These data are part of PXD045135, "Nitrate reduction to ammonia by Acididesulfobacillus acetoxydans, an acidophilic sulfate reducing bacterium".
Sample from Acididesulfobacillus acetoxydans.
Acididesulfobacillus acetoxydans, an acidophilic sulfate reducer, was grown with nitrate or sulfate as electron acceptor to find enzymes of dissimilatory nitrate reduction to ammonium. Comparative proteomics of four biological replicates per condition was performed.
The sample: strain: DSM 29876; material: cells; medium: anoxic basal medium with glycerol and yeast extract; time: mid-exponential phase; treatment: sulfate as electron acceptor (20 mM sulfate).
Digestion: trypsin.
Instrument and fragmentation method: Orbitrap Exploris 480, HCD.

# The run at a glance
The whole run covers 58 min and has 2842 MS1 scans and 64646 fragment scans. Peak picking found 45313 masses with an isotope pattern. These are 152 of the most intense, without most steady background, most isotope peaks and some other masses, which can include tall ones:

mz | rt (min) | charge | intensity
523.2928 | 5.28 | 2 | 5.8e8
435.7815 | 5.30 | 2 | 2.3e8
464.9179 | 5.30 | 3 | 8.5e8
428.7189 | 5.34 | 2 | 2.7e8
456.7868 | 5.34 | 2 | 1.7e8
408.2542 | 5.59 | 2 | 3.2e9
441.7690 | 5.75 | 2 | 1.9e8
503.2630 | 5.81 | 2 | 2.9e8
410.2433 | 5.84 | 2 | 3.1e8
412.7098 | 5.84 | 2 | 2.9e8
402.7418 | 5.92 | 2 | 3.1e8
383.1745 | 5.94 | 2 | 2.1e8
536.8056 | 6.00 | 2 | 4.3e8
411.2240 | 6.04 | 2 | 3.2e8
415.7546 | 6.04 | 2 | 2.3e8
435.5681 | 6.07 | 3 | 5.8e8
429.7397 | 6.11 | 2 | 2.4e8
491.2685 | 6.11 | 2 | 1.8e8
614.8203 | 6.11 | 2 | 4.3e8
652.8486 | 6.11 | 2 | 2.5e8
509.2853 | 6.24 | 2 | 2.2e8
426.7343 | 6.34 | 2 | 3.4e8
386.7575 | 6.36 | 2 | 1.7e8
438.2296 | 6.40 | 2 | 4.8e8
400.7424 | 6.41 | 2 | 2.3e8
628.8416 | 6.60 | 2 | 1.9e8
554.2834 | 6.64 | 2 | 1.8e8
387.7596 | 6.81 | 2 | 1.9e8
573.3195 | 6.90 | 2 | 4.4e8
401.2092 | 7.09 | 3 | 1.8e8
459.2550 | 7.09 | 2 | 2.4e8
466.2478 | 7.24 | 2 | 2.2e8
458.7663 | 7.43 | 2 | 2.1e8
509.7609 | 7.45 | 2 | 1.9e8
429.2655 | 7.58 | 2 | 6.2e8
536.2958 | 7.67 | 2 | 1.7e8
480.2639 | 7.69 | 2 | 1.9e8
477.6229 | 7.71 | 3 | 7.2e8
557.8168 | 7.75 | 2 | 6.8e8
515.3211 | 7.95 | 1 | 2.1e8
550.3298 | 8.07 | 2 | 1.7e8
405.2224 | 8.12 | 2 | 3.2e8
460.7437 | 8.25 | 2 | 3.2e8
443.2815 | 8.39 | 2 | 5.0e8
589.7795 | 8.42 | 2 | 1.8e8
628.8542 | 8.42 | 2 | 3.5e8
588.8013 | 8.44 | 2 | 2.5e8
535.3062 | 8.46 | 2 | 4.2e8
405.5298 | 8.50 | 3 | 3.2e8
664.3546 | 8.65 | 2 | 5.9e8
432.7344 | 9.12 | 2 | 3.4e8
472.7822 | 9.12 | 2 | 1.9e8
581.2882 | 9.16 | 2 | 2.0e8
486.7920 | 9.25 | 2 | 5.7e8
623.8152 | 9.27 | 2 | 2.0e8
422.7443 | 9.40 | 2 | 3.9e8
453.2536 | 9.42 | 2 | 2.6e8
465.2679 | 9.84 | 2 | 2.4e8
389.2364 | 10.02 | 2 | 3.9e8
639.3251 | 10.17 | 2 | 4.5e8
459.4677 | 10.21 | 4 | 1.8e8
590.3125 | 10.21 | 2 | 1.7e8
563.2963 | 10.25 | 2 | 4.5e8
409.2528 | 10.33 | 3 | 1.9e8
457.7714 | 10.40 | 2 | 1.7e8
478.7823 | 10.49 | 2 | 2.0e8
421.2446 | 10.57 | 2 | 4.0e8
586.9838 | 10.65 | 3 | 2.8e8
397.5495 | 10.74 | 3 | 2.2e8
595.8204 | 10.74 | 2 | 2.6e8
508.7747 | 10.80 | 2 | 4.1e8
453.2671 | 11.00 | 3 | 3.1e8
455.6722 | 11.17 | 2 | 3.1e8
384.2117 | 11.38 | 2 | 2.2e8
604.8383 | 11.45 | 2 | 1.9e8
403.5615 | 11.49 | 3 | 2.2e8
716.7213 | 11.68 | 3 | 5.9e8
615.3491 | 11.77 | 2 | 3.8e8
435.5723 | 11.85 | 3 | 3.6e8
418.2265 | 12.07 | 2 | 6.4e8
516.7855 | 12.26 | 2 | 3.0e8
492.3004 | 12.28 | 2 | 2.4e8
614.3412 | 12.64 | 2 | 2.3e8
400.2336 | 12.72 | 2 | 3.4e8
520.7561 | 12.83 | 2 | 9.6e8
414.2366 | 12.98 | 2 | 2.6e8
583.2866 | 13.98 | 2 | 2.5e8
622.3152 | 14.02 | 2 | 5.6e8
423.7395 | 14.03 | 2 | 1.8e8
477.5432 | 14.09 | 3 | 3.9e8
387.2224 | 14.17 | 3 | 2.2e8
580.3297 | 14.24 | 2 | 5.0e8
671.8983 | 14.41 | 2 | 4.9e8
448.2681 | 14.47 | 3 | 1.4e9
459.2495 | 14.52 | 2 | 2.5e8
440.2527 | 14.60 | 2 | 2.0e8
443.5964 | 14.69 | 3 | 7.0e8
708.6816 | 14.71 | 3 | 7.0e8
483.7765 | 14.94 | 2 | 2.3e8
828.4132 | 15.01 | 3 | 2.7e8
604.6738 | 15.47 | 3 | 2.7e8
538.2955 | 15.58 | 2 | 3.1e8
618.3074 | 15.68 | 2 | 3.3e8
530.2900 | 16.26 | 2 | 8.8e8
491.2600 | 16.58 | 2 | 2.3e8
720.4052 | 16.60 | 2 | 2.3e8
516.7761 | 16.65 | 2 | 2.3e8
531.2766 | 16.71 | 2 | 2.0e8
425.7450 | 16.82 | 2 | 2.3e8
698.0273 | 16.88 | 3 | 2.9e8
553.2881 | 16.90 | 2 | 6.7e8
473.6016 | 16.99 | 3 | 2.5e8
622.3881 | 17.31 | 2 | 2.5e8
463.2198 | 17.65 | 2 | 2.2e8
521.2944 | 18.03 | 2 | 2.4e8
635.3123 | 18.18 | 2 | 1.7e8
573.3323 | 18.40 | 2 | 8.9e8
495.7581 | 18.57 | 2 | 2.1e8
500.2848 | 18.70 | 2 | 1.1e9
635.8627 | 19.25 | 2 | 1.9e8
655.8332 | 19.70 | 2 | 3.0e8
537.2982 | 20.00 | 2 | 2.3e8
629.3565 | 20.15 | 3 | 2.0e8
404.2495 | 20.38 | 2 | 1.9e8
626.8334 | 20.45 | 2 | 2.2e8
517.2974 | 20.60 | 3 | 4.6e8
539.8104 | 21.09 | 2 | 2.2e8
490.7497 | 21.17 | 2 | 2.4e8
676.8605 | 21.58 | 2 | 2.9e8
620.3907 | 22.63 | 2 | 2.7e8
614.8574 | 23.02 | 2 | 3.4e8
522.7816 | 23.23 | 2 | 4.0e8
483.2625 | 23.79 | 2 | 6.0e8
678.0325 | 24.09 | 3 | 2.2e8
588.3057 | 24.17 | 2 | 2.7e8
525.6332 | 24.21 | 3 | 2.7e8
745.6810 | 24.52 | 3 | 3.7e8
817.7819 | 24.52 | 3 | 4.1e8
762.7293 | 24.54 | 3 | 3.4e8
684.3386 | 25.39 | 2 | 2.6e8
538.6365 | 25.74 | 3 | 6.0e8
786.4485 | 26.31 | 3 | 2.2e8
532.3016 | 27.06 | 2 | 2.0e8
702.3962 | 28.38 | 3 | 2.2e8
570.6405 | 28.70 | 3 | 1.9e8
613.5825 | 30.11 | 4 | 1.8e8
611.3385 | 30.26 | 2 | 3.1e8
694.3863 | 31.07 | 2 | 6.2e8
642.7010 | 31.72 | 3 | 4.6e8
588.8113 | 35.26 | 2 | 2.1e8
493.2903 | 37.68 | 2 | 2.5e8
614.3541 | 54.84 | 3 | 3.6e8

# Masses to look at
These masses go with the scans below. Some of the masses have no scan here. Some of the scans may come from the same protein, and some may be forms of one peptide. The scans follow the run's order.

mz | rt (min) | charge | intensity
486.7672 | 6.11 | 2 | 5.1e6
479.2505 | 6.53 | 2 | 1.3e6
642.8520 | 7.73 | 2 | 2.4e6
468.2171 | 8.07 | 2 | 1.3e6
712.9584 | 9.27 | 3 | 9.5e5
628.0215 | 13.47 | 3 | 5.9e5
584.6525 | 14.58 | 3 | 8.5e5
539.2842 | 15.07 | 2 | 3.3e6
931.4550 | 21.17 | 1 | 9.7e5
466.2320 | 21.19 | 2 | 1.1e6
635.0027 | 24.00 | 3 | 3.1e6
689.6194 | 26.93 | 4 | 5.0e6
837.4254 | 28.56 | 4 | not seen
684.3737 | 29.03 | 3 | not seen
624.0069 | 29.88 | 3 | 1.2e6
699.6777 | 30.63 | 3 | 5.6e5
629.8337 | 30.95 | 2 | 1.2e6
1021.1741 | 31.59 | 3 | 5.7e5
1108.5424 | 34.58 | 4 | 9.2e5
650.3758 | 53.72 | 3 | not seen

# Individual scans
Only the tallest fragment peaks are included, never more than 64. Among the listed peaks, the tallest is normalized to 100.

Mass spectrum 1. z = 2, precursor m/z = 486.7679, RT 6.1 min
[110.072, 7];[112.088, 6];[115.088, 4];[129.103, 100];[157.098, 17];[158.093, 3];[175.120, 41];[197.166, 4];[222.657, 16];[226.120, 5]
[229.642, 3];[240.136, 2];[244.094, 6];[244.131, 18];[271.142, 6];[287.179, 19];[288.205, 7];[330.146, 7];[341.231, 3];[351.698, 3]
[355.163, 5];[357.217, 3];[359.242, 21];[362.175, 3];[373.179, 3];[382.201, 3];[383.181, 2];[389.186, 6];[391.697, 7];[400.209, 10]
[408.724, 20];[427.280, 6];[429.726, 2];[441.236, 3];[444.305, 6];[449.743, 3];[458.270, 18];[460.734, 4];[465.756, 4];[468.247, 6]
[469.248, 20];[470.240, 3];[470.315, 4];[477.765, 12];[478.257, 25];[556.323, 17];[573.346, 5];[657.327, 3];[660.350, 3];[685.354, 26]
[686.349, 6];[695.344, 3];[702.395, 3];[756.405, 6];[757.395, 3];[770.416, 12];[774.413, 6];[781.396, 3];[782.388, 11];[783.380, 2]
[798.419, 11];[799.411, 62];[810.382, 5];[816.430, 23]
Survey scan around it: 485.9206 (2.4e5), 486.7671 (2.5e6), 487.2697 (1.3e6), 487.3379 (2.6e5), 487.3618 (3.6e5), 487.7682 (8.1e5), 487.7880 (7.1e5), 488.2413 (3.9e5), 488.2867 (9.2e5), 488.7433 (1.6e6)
Ion assignments: 175.12 = y1, 288.21 = y2, 444.31 = y3, 573.35 = y4, 287.18 = y4^2, 702.40 = y5, 351.70 = y5^2, 816.43 = y6, 408.72 = y6^2, 157.10 = b2, 271.14 = b3, 798.42 = b7, 158.09 = y1-NH3, 427.28 = y3-NH3, 556.32 = y4-NH3, 685.35 = y5-NH3, 799.41 = y6-NH3, 400.21 = y6-NH3^2, 449.74 = y7-NH3^2, 781.40 = b7-NH3, 129.10 = a2, 770.42 = a7, 477.77 = precursor-H2O^2, 478.26 = precursor-NH3^2, 244.09 = int(NE), 112.09 = immonium R-NH3
Candidates:
1) GVNEERLR 0.99
Source protein: Methionine synthase vitamin-B12 independent (DEACI_0215, A0A8S0VYC9)

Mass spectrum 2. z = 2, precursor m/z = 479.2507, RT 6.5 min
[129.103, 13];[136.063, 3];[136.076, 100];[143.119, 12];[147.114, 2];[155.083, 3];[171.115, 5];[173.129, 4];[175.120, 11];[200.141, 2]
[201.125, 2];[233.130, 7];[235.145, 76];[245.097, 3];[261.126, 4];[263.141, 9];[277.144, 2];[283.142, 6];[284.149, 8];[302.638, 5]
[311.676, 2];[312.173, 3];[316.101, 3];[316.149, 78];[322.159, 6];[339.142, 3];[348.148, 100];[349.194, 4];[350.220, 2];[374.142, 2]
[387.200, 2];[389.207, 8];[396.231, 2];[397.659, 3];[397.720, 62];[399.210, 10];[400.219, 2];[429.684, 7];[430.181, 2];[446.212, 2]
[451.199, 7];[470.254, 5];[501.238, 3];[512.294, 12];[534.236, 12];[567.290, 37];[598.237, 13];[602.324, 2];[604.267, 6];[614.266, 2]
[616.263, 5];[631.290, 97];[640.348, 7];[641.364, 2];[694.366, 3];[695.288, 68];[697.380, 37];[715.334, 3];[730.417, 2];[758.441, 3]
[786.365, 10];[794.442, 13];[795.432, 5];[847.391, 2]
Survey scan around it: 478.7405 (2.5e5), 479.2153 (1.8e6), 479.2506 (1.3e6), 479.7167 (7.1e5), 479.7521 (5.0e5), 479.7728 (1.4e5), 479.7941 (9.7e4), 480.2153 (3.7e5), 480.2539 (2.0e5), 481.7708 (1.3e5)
Ion assignments: 175.12 = y1, 312.17 = y2, 399.21 = y3, 512.29 = y4, 640.35 = y5, 697.38 = y6, 349.19 = y6^2, 794.44 = y7, 397.72 = y7^2, 261.13 = b2, 446.21 = b4, 311.68 = y5-H2O^2, 389.21 = y7-NH3^2, 233.13 = a2, 470.25 = precursor-H2O^2, 283.14 = int(PGQ), 136.08 = immonium Y
Candidates:
1) YPGQISHR 0.99
Source protein: Threonylcarbamoyladenosine tRNA methylthiotransferase MtaB (DEACI_1268, A0A8S0X7Q8)

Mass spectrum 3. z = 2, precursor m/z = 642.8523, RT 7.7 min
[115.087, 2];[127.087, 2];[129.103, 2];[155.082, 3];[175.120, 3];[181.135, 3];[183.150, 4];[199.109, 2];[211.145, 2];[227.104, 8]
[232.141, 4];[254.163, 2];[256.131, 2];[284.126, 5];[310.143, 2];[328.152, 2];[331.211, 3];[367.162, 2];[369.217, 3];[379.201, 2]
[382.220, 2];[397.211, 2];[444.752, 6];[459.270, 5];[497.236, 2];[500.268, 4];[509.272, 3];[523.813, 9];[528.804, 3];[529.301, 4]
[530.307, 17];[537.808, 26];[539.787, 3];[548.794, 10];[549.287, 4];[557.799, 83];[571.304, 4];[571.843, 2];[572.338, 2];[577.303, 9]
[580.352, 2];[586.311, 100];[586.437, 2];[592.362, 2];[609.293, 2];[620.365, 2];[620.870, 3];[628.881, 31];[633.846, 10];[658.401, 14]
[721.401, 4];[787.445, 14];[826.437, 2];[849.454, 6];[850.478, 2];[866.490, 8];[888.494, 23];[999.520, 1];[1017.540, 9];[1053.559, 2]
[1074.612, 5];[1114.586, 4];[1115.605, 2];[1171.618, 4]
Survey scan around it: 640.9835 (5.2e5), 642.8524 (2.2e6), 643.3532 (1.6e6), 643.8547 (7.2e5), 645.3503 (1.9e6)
Ion assignments: 175.12 = y1, 232.14 = y2, 331.21 = y3, 459.27 = y4, 530.31 = y5, 658.40 = y6, 787.45 = y7, 888.49 = y8, 444.75 = y8^2, 1017.54 = y9, 509.27 = y9^2, 1114.59 = y10, 557.80 = y10^2, 1171.62 = y11, 586.31 = y11^2, 397.21 = b4, 826.44 = b8, 1053.56 = b10, 999.52 = y9-H2O, 500.27 = y9-H2O^2, 548.79 = y10-H2O^2, 549.29 = y10-NH3^2, 577.30 = y11-H2O^2, 379.20 = b4-H2O, 609.29 = b6-H2O, 369.22 = a4, 633.85 = precursor-H2O^2, 127.09 = int(GP-CO), 155.08 = int(GP), 199.11 = int(PE-CO), 227.10 = int(PE), 284.13 = int(GPE), 310.14 = int(PET-H2O), 328.15 = int(PET)
Candidates:
1) IGPETEKAQVGR 0.99
Source protein: Methylmalonyl-CoA mutase (DEACI_1922, A0A8S0W337)

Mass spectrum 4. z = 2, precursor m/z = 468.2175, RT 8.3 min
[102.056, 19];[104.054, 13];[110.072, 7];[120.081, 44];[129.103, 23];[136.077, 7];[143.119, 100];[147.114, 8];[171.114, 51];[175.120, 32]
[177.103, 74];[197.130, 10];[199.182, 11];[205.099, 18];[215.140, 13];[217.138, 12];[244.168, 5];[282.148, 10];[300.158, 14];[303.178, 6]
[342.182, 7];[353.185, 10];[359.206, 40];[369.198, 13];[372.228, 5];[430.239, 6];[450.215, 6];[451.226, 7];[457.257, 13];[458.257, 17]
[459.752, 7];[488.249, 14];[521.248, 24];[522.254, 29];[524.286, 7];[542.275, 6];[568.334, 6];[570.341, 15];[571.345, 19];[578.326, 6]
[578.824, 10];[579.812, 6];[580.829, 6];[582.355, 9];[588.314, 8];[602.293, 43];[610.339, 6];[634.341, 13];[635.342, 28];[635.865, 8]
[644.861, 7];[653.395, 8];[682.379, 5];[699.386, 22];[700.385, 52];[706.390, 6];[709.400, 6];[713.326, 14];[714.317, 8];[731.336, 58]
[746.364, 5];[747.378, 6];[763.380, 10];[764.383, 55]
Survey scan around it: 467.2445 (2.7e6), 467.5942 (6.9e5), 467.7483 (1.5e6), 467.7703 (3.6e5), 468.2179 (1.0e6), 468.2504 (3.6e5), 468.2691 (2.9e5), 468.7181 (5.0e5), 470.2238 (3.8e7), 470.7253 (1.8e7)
Ion assignments: 175.12 = y1, 359.21 = y3, 488.25 = y4, 602.29 = y5, 731.34 = y6, 205.10 = b2, 342.18 = y3-NH3, 713.33 = y6-H2O, 177.10 = a2, 102.06 = immonium E, 120.08 = immonium F
Candidates:
1) GFENEPSR 0.99
Source protein: CxxC-x17-CxxC domain protein (DEACI_2588, A0A8S0XXR9)

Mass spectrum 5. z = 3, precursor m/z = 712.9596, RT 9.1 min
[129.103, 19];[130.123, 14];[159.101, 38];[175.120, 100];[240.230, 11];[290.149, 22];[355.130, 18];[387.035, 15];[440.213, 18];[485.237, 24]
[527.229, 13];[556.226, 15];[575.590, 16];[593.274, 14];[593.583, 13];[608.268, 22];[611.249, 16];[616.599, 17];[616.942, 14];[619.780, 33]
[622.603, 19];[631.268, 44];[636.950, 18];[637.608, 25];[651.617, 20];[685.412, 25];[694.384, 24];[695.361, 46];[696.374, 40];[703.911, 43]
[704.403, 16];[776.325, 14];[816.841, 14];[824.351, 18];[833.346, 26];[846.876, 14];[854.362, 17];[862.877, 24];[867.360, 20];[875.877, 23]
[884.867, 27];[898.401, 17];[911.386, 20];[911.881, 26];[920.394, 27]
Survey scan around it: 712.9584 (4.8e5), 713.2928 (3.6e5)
Ion assignments: none made
Candidates: no confident match

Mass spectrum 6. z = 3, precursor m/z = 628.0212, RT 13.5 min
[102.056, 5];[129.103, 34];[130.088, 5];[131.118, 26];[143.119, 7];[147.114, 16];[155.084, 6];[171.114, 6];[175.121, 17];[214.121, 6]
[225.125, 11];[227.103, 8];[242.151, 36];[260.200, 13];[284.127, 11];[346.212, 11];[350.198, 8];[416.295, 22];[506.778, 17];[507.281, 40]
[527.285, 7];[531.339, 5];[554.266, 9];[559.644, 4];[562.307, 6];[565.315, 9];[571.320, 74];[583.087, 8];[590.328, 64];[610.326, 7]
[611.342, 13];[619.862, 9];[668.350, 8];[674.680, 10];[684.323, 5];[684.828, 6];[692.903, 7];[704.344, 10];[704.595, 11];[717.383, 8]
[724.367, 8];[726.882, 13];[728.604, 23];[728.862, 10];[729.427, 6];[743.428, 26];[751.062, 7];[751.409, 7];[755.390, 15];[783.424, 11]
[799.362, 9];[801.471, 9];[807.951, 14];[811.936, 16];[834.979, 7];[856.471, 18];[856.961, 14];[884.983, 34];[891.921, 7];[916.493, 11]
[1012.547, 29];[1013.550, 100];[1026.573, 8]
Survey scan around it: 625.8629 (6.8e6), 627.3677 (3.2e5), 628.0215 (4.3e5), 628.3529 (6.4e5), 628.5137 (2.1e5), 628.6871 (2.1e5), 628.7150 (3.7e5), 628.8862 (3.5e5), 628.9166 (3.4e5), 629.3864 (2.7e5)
Relative to scan 3, the neutral mass is about 597.35 Da heavier. Shifted by that mass, divided by the ion's charge: that scan's y8^2 to 743.43 (y13^2 here), y9^2 to 807.95 (y14^2 here), y10^2 to 856.47 (y15^2 here), y11^2 to 884.98 (y16^2 here).
Ion assignments: 147.11 = y1, 260.20 = y2, 692.90 = y12^2, 743.43 = y13^2, 807.95 = y14^2, 856.47 = y15^2, 571.32 = y15^3, 884.98 = y16^2, 590.33 = y16^3, 171.11 = b2, 755.39 = b7, 527.29 = b10^2, 811.94 = b15^2, 129.10 = y1-H2O, 130.09 = y1-NH3, 619.86 = y11-NH3^2, 143.12 = a2, 102.06 = immonium E
Candidates:
1) IGPETEKAQVGRVQELK 0.99
Source protein: Methylmalonyl-CoA mutase (DEACI_1922, A0A8S0W337)
Probable second peptide in the scan: IQPDAAQAIAQK (2+, m/z 627.35): 242.15 = b2, 346.21 = y3, 724.37 = b7, 729.43 = y7, 1012.55 = y10

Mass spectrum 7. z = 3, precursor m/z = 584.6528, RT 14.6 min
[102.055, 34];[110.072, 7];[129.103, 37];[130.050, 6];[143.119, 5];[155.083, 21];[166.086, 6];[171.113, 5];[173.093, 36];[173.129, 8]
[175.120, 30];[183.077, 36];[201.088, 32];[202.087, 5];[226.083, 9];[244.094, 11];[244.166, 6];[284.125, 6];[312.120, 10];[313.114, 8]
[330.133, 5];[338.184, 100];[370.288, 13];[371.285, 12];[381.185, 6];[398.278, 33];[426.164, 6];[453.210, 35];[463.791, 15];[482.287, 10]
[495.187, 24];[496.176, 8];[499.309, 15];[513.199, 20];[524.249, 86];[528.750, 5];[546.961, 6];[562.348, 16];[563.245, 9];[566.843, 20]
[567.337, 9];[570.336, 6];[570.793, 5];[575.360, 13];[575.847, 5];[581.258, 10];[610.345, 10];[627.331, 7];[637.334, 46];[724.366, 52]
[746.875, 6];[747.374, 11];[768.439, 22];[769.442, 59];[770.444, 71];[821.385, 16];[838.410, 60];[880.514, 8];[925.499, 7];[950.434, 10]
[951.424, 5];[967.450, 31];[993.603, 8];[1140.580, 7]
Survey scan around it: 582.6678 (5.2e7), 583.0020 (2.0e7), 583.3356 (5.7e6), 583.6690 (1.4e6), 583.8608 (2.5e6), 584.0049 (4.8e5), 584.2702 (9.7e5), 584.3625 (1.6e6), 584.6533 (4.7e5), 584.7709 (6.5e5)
Ion assignments: 175.12 = y1, 482.29 = y4, 610.35 = y5, 925.50 = y8, 1140.58 = y11, 570.79 = y11^2, 627.33 = y12^2, 546.96 = y15^3, 746.88 = y14-H2O^2, 747.37 = y14-NH3^2, 102.06 = immonium E, 110.07 = immonium H
Candidates:
1) IKQEIGSASLDQGLHR 0.90
Source protein: DUF445 domain-containing protein (DEACI_1045, A0A8S0WEV0)
Probable second peptide in the scan: EAENSLADYR (2+, m/z 584.27): 201.09 = b2, 330.13 = b3, 338.18 = y2, 453.21 = y3, 524.25 = y4, 637.33 = y5, 724.37 = y6, 838.41 = y7, 967.45 = y8

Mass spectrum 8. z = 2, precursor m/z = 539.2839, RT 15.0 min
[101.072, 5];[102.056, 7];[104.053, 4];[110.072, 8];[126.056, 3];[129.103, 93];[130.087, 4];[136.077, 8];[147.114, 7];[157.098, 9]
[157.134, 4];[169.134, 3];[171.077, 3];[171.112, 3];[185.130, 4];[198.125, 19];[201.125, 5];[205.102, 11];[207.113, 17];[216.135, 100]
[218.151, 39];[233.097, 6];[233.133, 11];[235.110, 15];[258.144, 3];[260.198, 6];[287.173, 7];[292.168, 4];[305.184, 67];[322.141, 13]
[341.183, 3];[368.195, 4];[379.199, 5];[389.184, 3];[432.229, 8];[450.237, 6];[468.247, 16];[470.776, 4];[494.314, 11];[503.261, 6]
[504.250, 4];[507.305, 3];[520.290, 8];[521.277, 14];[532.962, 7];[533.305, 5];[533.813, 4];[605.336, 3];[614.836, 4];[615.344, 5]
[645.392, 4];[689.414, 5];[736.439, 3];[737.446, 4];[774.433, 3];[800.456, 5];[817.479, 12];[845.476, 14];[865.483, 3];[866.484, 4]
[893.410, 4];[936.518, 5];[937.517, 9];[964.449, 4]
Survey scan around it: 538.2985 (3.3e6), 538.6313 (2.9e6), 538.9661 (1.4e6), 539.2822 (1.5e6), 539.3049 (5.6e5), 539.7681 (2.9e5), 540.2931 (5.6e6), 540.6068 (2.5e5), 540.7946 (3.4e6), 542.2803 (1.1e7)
Ion assignments: 147.11 = y1, 645.39 = y6, 774.43 = y7, 845.48 = y8, 233.10 = b2, 129.10 = y1-H2O, 130.09 = y1-NH3, 258.14 = y2-NH3, 205.10 = a2, 101.07 = immonium Q, 102.06 = immonium E, 104.05 = immonium M
Candidates:
1) TMAELSVAQK 0.90
Source protein: dITP/XTP pyrophosphatase (DEACI_0113, A0A8S0XUJ2)
Probable second peptide in the scan: QSAVYKAEIEPHLK (3+, m/z 538.30): 260.20 = y2, 494.31 = y4, 736.44 = y6, 865.48 = y7, 936.52 = y8

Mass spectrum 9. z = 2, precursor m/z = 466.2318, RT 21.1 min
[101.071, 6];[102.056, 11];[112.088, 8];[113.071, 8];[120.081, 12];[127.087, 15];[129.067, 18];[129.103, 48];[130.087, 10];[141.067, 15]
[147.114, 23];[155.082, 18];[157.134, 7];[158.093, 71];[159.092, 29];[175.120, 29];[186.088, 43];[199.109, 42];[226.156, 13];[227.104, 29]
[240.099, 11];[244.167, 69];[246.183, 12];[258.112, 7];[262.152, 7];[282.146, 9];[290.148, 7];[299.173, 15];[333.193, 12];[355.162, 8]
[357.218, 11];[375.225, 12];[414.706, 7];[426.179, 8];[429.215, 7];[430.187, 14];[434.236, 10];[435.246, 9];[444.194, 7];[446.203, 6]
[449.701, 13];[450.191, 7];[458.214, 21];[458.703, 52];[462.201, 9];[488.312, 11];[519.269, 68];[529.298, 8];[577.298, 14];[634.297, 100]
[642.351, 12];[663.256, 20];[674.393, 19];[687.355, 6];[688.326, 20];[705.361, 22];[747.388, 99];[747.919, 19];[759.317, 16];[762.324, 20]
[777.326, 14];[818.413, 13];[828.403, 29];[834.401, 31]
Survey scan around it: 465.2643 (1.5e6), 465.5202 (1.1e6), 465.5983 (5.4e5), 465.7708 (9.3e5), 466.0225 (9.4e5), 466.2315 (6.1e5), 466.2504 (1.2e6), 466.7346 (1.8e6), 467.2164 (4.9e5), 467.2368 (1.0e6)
Ion assignments: 147.11 = y1, 244.17 = y2, 577.30 = y5, 705.36 = y6, 834.40 = y7, 227.10 = b2, 355.16 = b3, 129.10 = y1-H2O, 130.09 = y1-NH3, 226.16 = y2-H2O, 687.36 = y6-H2O, 688.33 = y6-NH3, 199.11 = a2, 462.20 = int(EQGF), 101.07 = immonium Q, 102.06 = immonium E, 120.08 = immonium F
Candidates:
1) PEQGFEPK 0.99
Source protein: Methionine synthase vitamin-B12 independent (DEACI_0215, A0A8S0VYC9)

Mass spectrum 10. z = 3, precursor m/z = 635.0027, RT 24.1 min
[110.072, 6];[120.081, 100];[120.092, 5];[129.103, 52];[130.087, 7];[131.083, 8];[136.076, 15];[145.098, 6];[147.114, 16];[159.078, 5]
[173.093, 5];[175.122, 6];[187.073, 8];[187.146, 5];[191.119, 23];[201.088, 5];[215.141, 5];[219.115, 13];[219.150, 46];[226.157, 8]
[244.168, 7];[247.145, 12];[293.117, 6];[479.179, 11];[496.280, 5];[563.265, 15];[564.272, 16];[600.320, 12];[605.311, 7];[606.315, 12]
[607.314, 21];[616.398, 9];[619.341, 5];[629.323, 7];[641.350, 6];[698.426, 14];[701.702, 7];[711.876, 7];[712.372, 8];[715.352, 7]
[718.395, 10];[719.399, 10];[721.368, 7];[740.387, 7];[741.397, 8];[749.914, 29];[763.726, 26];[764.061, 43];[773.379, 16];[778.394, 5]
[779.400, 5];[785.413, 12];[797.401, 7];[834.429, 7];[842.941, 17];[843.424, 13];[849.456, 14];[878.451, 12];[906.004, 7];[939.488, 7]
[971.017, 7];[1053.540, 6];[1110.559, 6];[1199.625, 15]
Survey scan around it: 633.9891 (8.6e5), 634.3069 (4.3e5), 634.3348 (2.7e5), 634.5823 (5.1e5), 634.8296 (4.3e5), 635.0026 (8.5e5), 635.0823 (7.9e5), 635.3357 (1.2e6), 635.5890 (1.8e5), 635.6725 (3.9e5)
Ion assignments: 147.11 = y1, 187.15 = y3^2, 616.40 = y5, 749.91 = y13^2, 842.94 = y15^2, 878.45 = y16^2, 219.12 = b2, 129.10 = y1-H2O, 130.09 = y1-NH3, 741.40 = y13-NH3^2, 834.43 = y15-NH3^2, 191.12 = a2, 629.32 = precursor-NH3^3, 120.08 = immonium F
Candidates:
1) FAGEPKDDEANIDKLLK 0.90
Source protein: dITP/XTP pyrophosphatase (DEACI_0113, A0A8S0XUJ2)

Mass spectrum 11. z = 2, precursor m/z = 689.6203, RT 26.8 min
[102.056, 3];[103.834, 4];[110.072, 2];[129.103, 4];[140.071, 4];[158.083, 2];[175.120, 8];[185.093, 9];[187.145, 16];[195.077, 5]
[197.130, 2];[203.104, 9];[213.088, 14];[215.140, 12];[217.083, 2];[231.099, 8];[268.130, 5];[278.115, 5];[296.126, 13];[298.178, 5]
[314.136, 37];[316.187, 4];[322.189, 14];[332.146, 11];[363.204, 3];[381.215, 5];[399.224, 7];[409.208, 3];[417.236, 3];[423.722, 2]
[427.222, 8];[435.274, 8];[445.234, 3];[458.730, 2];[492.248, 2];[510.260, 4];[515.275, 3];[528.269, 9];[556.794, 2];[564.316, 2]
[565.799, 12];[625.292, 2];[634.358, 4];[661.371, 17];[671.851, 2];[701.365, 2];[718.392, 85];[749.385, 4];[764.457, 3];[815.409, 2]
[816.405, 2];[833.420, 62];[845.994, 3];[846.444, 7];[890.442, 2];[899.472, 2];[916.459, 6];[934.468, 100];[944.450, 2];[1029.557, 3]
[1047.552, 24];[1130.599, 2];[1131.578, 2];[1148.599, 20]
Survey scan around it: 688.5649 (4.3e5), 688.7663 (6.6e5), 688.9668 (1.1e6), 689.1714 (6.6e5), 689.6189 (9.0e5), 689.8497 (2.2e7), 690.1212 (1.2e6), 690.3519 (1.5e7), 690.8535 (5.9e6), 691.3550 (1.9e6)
Ion assignments: none made
Candidates: no reliable match
Part of the spectrum fits: ETTLTDGPEIFR (2+, m/z 689.85): 175.12 = y1, 231.10 = b2, 322.19 = y2, 332.15 = b3, 435.27 = y3, 564.32 = y4, 661.37 = y5, 718.39 = y6, 833.42 = y7, 934.47 = y8, 1047.55 = y9, 1148.60 = y10

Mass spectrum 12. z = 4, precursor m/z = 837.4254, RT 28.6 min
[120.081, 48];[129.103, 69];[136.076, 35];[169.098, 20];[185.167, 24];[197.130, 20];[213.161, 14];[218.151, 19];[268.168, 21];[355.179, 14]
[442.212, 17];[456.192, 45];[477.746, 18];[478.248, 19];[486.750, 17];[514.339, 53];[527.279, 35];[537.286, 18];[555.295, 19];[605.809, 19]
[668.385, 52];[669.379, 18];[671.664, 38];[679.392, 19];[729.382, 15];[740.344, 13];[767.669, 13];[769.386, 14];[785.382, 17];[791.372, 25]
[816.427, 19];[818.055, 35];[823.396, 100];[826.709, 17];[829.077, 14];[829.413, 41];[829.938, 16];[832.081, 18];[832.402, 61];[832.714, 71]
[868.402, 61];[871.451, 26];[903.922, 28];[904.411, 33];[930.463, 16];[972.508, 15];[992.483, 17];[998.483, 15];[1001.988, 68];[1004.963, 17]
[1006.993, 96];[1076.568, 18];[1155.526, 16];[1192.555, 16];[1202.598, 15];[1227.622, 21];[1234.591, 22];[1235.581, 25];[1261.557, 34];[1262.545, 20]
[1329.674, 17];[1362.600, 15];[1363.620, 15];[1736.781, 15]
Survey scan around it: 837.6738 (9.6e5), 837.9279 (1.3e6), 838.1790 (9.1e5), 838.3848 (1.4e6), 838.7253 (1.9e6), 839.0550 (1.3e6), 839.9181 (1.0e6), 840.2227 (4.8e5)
Ion assignments: 1261.56 = y11, 1362.60 = y12, 868.40 = y15^2, 903.92 = y16^2, 1001.99 = y18^2, 871.45 = b7, 972.51 = b8, 486.75 = b8^2, 477.75 = b8-H2O^2, 478.25 = b8-NH3^2, 527.28 = b9-H2O^2, 1227.62 = b11-H2O, 268.17 = int(PVA), 120.08 = immonium F, 136.08 = immonium Y
Candidates:
1) ERQNPFVTVSSVPVAPLYTPEHSAGTDYER 0.60
Source protein: Methylmalonyl-CoA mutase (DEACI_1922, A0A8S0W337), if the peptide is right

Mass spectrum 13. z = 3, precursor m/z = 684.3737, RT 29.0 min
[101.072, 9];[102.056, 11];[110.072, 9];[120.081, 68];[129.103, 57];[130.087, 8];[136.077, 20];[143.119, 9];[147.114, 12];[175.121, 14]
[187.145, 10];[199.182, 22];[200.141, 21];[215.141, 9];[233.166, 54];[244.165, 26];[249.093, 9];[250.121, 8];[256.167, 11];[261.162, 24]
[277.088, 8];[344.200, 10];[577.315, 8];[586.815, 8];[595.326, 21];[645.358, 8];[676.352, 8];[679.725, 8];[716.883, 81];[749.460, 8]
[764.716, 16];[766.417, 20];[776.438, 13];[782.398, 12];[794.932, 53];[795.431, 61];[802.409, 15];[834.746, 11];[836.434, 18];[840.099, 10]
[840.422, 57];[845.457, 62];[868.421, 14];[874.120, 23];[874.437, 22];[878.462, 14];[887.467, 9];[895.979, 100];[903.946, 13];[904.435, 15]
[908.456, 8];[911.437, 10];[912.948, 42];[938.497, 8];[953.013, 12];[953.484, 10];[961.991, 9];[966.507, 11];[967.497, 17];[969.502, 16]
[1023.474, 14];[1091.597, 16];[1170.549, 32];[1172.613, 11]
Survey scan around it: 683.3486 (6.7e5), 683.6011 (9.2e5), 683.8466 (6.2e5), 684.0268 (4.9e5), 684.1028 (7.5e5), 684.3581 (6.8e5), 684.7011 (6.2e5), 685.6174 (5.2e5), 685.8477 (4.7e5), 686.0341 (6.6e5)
Ion assignments: 175.12 = y1, 595.33 = y10^2, 716.88 = y13^2, 766.42 = y14^2, 794.93 = y15^2, 845.46 = y16^2, 895.98 = y17^2, 261.16 = b2, 1172.61 = y10-NH3, 586.82 = y10-NH3^2, 887.47 = y17-NH3^2, 344.20 = b3-H2O, 233.17 = a2, 187.15 = int(LT-CO), 215.14 = int(LT), 102.06 = immonium E, 120.08 = immonium F, 795.43 = y15^2 isotope
Candidates:
1) FLTTGVGSVPFARTEEALR 0.90
Source protein: Methionine synthase vitamin-B12 independent (DEACI_0215, A0A8S0VYC9)

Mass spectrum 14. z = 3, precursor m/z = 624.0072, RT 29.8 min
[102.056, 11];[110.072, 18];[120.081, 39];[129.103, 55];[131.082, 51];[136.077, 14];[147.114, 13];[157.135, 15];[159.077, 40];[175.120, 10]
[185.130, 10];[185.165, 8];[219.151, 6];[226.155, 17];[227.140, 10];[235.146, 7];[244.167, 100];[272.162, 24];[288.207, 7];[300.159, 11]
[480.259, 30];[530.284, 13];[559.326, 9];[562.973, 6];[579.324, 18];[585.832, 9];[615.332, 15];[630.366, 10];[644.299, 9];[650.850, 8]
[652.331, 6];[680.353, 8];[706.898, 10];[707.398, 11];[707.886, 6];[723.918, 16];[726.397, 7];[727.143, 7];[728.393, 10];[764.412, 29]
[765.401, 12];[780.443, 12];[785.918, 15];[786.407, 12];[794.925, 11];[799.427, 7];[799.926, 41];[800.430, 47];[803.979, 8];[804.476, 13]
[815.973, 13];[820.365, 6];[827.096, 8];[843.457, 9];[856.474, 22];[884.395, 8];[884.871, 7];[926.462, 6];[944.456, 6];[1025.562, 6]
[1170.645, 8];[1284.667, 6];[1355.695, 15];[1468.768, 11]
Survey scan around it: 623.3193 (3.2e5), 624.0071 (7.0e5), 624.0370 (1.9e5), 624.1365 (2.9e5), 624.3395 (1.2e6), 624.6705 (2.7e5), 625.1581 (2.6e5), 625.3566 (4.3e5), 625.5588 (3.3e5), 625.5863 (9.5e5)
Ion assignments: 147.11 = y1, 244.17 = y2, 843.46 = y8, 1170.65 = y12, 585.83 = y12^2, 706.90 = y14^2, 764.41 = y15^2, 799.93 = y16^2, 856.47 = y17^2, 159.08 = b2, 272.16 = b3, 129.10 = y1-H2O, 226.16 = y2-H2O, 227.14 = y2-NH3, 1025.56 = y10-NH3, 131.08 = a2, 300.16 = int(LAD), 102.06 = immonium E, 707.40 = y14^2 isotope, 800.43 = y16^2 isotope
Candidates:
1) SALADLEGAAKGSDNLIPK 0.90
Source protein: Methylmalonyl-CoA mutase (DEACI_1922, A0A8S0W337)

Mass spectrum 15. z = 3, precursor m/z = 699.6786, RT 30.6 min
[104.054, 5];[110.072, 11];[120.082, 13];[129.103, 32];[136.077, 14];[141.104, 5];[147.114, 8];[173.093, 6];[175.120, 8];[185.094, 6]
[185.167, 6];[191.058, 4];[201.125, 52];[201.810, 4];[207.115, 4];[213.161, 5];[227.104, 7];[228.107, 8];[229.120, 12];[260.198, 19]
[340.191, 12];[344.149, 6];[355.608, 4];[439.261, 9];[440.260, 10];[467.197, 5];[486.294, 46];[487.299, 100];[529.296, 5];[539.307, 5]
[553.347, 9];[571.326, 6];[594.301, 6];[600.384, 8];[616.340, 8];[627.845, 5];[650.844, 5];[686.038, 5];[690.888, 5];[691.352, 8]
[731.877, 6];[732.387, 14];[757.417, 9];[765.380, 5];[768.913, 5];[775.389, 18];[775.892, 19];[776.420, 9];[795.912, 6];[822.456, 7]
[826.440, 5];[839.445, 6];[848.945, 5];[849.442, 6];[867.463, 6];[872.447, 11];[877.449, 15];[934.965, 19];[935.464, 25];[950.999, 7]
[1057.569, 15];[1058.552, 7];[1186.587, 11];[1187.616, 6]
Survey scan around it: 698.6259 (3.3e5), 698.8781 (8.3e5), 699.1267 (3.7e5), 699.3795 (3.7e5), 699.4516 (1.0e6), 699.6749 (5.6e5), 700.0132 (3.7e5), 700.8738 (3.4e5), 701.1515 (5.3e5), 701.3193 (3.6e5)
Ion assignments: 175.12 = y1, 539.31 = y4, 757.42 = y6, 872.45 = y7, 1057.57 = y9, 1186.59 = y10, 731.88 = y12^2, 775.39 = y13^2, 848.95 = y14^2, 877.45 = y15^2, 934.97 = y16^2, 229.12 = b2, 344.15 = b3, 201.13 = a2, 110.07 = immonium H, 120.08 = immonium F, 136.08 = immonium Y, 775.89 = y13^2 isotope, 849.44 = y14^2 isotope, 935.46 = y16^2 isotope
Candidates:
1) DLDGFSYIEGKDFAHLNR 0.99
Source protein: Glucose-6-phosphate isomerase (pgi, A0A8S0VWD8)

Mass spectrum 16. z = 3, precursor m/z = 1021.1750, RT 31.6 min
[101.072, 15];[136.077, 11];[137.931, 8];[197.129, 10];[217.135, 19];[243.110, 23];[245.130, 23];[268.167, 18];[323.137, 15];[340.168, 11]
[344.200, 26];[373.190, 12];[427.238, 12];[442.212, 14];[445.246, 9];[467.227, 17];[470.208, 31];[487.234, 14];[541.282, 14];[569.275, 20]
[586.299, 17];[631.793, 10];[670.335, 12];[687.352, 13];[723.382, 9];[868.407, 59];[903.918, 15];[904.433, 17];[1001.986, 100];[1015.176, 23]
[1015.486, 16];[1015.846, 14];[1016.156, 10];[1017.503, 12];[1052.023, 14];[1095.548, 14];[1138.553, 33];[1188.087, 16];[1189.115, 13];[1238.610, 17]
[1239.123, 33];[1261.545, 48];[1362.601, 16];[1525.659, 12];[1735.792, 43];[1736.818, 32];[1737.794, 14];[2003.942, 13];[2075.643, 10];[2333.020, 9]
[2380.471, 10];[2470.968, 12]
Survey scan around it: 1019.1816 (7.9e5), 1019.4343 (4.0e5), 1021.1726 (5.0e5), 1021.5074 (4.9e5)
Ion assignments: 467.23 = y3, 1261.55 = y11, 1362.60 = y12, 1525.66 = y13, 1735.79 = y15, 868.41 = y15^2, 903.92 = y16^2, 1001.99 = y18^2, 1138.55 = y21^2, 1188.09 = y22^2, 1238.61 = y23^2, 243.11 = b2, 340.17 = b3, 487.23 = b4, 586.30 = b5, 687.35 = b6, 323.14 = b3-NH3, 470.21 = b4-NH3, 569.28 = b5-NH3, 101.07 = a1, 1015.18 = precursor-H2O^3, 1015.49 = precursor-NH3^3, 197.13 = int(VP), 217.14 = int(PF-CO), 245.13 = int(PF), 268.17 = int(PVA), 344.20 = int(PFV), 445.25 = int(PFVT), 136.08 = immonium Y, 1239.12 = y23^2 isotope
Candidates:
1) QNPFVTVSSVPVAPLYTPEHSAGTDYER 0.90
Source protein: Methylmalonyl-CoA mutase (DEACI_1922, A0A8S0W337)

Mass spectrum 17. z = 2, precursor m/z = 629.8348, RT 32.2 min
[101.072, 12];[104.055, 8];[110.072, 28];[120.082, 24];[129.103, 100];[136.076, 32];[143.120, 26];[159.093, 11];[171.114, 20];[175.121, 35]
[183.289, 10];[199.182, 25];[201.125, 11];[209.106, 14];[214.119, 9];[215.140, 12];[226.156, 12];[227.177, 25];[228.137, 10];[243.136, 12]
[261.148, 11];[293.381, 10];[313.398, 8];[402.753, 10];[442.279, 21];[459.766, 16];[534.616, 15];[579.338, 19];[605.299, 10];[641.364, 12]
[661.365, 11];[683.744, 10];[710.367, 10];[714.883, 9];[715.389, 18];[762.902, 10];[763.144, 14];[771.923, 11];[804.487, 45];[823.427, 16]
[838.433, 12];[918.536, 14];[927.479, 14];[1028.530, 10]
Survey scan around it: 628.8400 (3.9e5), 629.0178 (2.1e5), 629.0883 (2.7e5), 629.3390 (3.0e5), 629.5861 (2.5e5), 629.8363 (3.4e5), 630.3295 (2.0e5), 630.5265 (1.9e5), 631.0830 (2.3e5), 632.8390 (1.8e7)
Ion assignments: none made
Candidates: no reliable match

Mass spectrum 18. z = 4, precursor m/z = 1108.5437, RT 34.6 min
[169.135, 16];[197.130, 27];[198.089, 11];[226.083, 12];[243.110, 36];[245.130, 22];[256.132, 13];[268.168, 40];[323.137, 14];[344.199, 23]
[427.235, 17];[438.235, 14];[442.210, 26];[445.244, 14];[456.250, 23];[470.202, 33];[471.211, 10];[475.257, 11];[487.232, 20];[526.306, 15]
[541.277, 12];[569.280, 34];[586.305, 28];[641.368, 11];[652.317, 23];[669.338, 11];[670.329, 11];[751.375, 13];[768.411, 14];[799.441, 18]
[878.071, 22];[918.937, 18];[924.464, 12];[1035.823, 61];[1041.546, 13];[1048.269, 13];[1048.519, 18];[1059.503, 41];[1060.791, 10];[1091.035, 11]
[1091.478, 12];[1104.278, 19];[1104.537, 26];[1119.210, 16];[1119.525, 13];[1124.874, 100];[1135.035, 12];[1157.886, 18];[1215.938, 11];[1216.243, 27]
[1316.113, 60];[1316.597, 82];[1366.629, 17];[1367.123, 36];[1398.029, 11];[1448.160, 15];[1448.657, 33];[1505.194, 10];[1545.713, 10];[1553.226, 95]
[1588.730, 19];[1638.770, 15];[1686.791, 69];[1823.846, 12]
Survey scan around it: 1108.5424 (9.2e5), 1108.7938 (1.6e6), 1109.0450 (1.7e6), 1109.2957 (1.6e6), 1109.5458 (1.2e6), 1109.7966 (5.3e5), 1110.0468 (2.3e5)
Against scan 16, the neutral mass is about 1369.64 Da heavier. Shared peaks include scan 16's b2, b4 and b5. Moved by the same mass, divided by the ion's charge: that scan's y15^2 to 1553.23 (y27^2 here), y16^2 to 1588.73 (y28^2 here), y18^2 to 1686.79 (y30^2 here).
Ion assignments: 918.94 = y15^2, 1316.11 = y23^2, 1366.63 = y24^2, 1448.16 = y25^2, 1553.23 = y27^2, 1035.82 = y27^3, 1588.73 = y28^2, 1059.50 = y28^3, 1686.79 = y30^2, 1124.87 = y30^3, 1157.89 = y31^3, 243.11 = b2, 487.23 = b4, 586.31 = b5, 1215.94 = b34^3, 226.08 = b2-NH3, 323.14 = b3-NH3, 470.20 = b4-NH3, 569.28 = b5-NH3, 669.34 = b6-H2O, 670.33 = b6-NH3, 768.41 = b7-H2O, 1041.55 = b10-H2O, 1104.28 = precursor-NH3^4, 169.14 = int(VP-CO), 197.13 = int(VP), 245.13 = int(PF), 268.17 = int(PVA), 344.20 = int(PFV), 445.24 = int(PFVT), 475.26 = int(PLYT), 641.37 = int(PVAPLY), 1104.54 = precursor-NH3^4 isotope, 1367.12 = y24^2 isotope, 1448.66 = y25^2 isotope
Candidates:
1) QNPFVTVSSVPVAPLYTPEHSAGTDYERDLGYPGSYPYTR 0.90
Source protein: Methylmalonyl-CoA mutase (DEACI_1922, A0A8S0W337)

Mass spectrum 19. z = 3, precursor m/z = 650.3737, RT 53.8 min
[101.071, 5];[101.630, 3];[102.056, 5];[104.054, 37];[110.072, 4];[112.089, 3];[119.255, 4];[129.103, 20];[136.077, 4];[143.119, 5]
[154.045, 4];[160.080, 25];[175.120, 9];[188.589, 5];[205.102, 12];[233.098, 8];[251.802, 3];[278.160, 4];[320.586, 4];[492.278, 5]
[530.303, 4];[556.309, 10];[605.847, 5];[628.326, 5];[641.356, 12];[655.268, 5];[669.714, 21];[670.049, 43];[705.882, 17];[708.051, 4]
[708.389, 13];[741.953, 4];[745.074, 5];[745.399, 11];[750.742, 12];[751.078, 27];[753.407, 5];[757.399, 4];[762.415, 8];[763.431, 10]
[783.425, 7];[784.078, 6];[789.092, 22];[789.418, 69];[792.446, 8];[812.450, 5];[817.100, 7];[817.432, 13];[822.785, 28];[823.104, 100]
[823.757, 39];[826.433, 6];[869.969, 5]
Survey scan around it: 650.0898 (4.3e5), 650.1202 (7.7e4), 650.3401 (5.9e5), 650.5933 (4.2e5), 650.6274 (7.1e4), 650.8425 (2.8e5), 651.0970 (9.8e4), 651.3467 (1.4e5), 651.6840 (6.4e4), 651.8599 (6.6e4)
Ion assignments: none made
Candidates: no confident match

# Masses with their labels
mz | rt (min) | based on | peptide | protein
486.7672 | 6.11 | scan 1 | GVNEERLR | Methionine synthase vitamin-B12 independent (A0A8S0VYC9)
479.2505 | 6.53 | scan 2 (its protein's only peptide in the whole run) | YPGQISHR | Threonylcarbamoyladenosine tRNA methylthiotransferase MtaB (A0A8S0X7Q8) (rests on one peptide)
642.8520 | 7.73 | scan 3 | IGPETEKAQVGR | Methylmalonyl-CoA mutase (A0A8S0W337)
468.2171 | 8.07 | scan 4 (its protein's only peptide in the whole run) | GFENEPSR | CxxC-x17-CxxC domain protein (A0A8S0XXR9) (rests on one peptide)
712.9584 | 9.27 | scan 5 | no label | -
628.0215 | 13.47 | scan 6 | IGPETEKAQVGRVQELK | Methylmalonyl-CoA mutase (A0A8S0W337)
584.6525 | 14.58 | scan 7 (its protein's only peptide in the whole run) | IKQEIGSASLDQGLHR | DUF445 domain-containing protein (A0A8S0WEV0) (rests on one peptide)
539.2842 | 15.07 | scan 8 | TMAELSVAQK | dITP/XTP pyrophosphatase (A0A8S0XUJ2)
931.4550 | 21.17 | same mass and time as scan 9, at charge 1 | PEQGFEPK | Methionine synthase vitamin-B12 independent (A0A8S0VYC9)
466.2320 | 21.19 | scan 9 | PEQGFEPK | Methionine synthase vitamin-B12 independent (A0A8S0VYC9)
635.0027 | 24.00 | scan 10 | FAGEPKDDEANIDKLLK | dITP/XTP pyrophosphatase (A0A8S0XUJ2)
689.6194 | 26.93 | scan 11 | no label | -
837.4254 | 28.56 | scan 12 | ERQNPFVTVSSVPVAPLYTPEHSAGTDYER (uncertain) | Methylmalonyl-CoA mutase (A0A8S0W337), if the peptide is right
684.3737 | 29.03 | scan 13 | FLTTGVGSVPFARTEEALR | Methionine synthase vitamin-B12 independent (A0A8S0VYC9)
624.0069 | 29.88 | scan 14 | SALADLEGAAKGSDNLIPK | Methylmalonyl-CoA mutase (A0A8S0W337)
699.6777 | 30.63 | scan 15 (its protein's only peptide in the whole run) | DLDGFSYIEGKDFAHLNR | pgi (rests on one peptide)
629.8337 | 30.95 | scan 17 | no label | -
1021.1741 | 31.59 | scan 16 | QNPFVTVSSVPVAPLYTPEHSAGTDYER | Methylmalonyl-CoA mutase (A0A8S0W337)
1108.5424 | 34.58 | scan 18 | QNPFVTVSSVPVAPLYTPEHSAGTDYERDLGYPGSYPYTR | Methylmalonyl-CoA mutase (A0A8S0W337)
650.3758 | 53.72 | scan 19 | no label | -

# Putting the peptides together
- Scans 1, 9 and 13: 3 peptides of Methionine synthase vitamin-B12 independent (DEACI_0215, A0A8S0VYC9). These scans cover residues 10-17, 26-44 and 330-337 of its 371 residues.
- Scans 3, 6, 14, 16 and 18: 5 peptides of Methylmalonyl-CoA mutase (DEACI_1922, A0A8S0W337). These scans cover residues 20-59, 471-487 and 497-515 of its 546 residues. Scan 12 may belong here too.
- Scans 8 and 10: 2 peptides of dITP/XTP pyrophosphatase (DEACI_0113, A0A8S0XUJ2). These scans cover residues 91-107 and 169-178 of its 205 residues.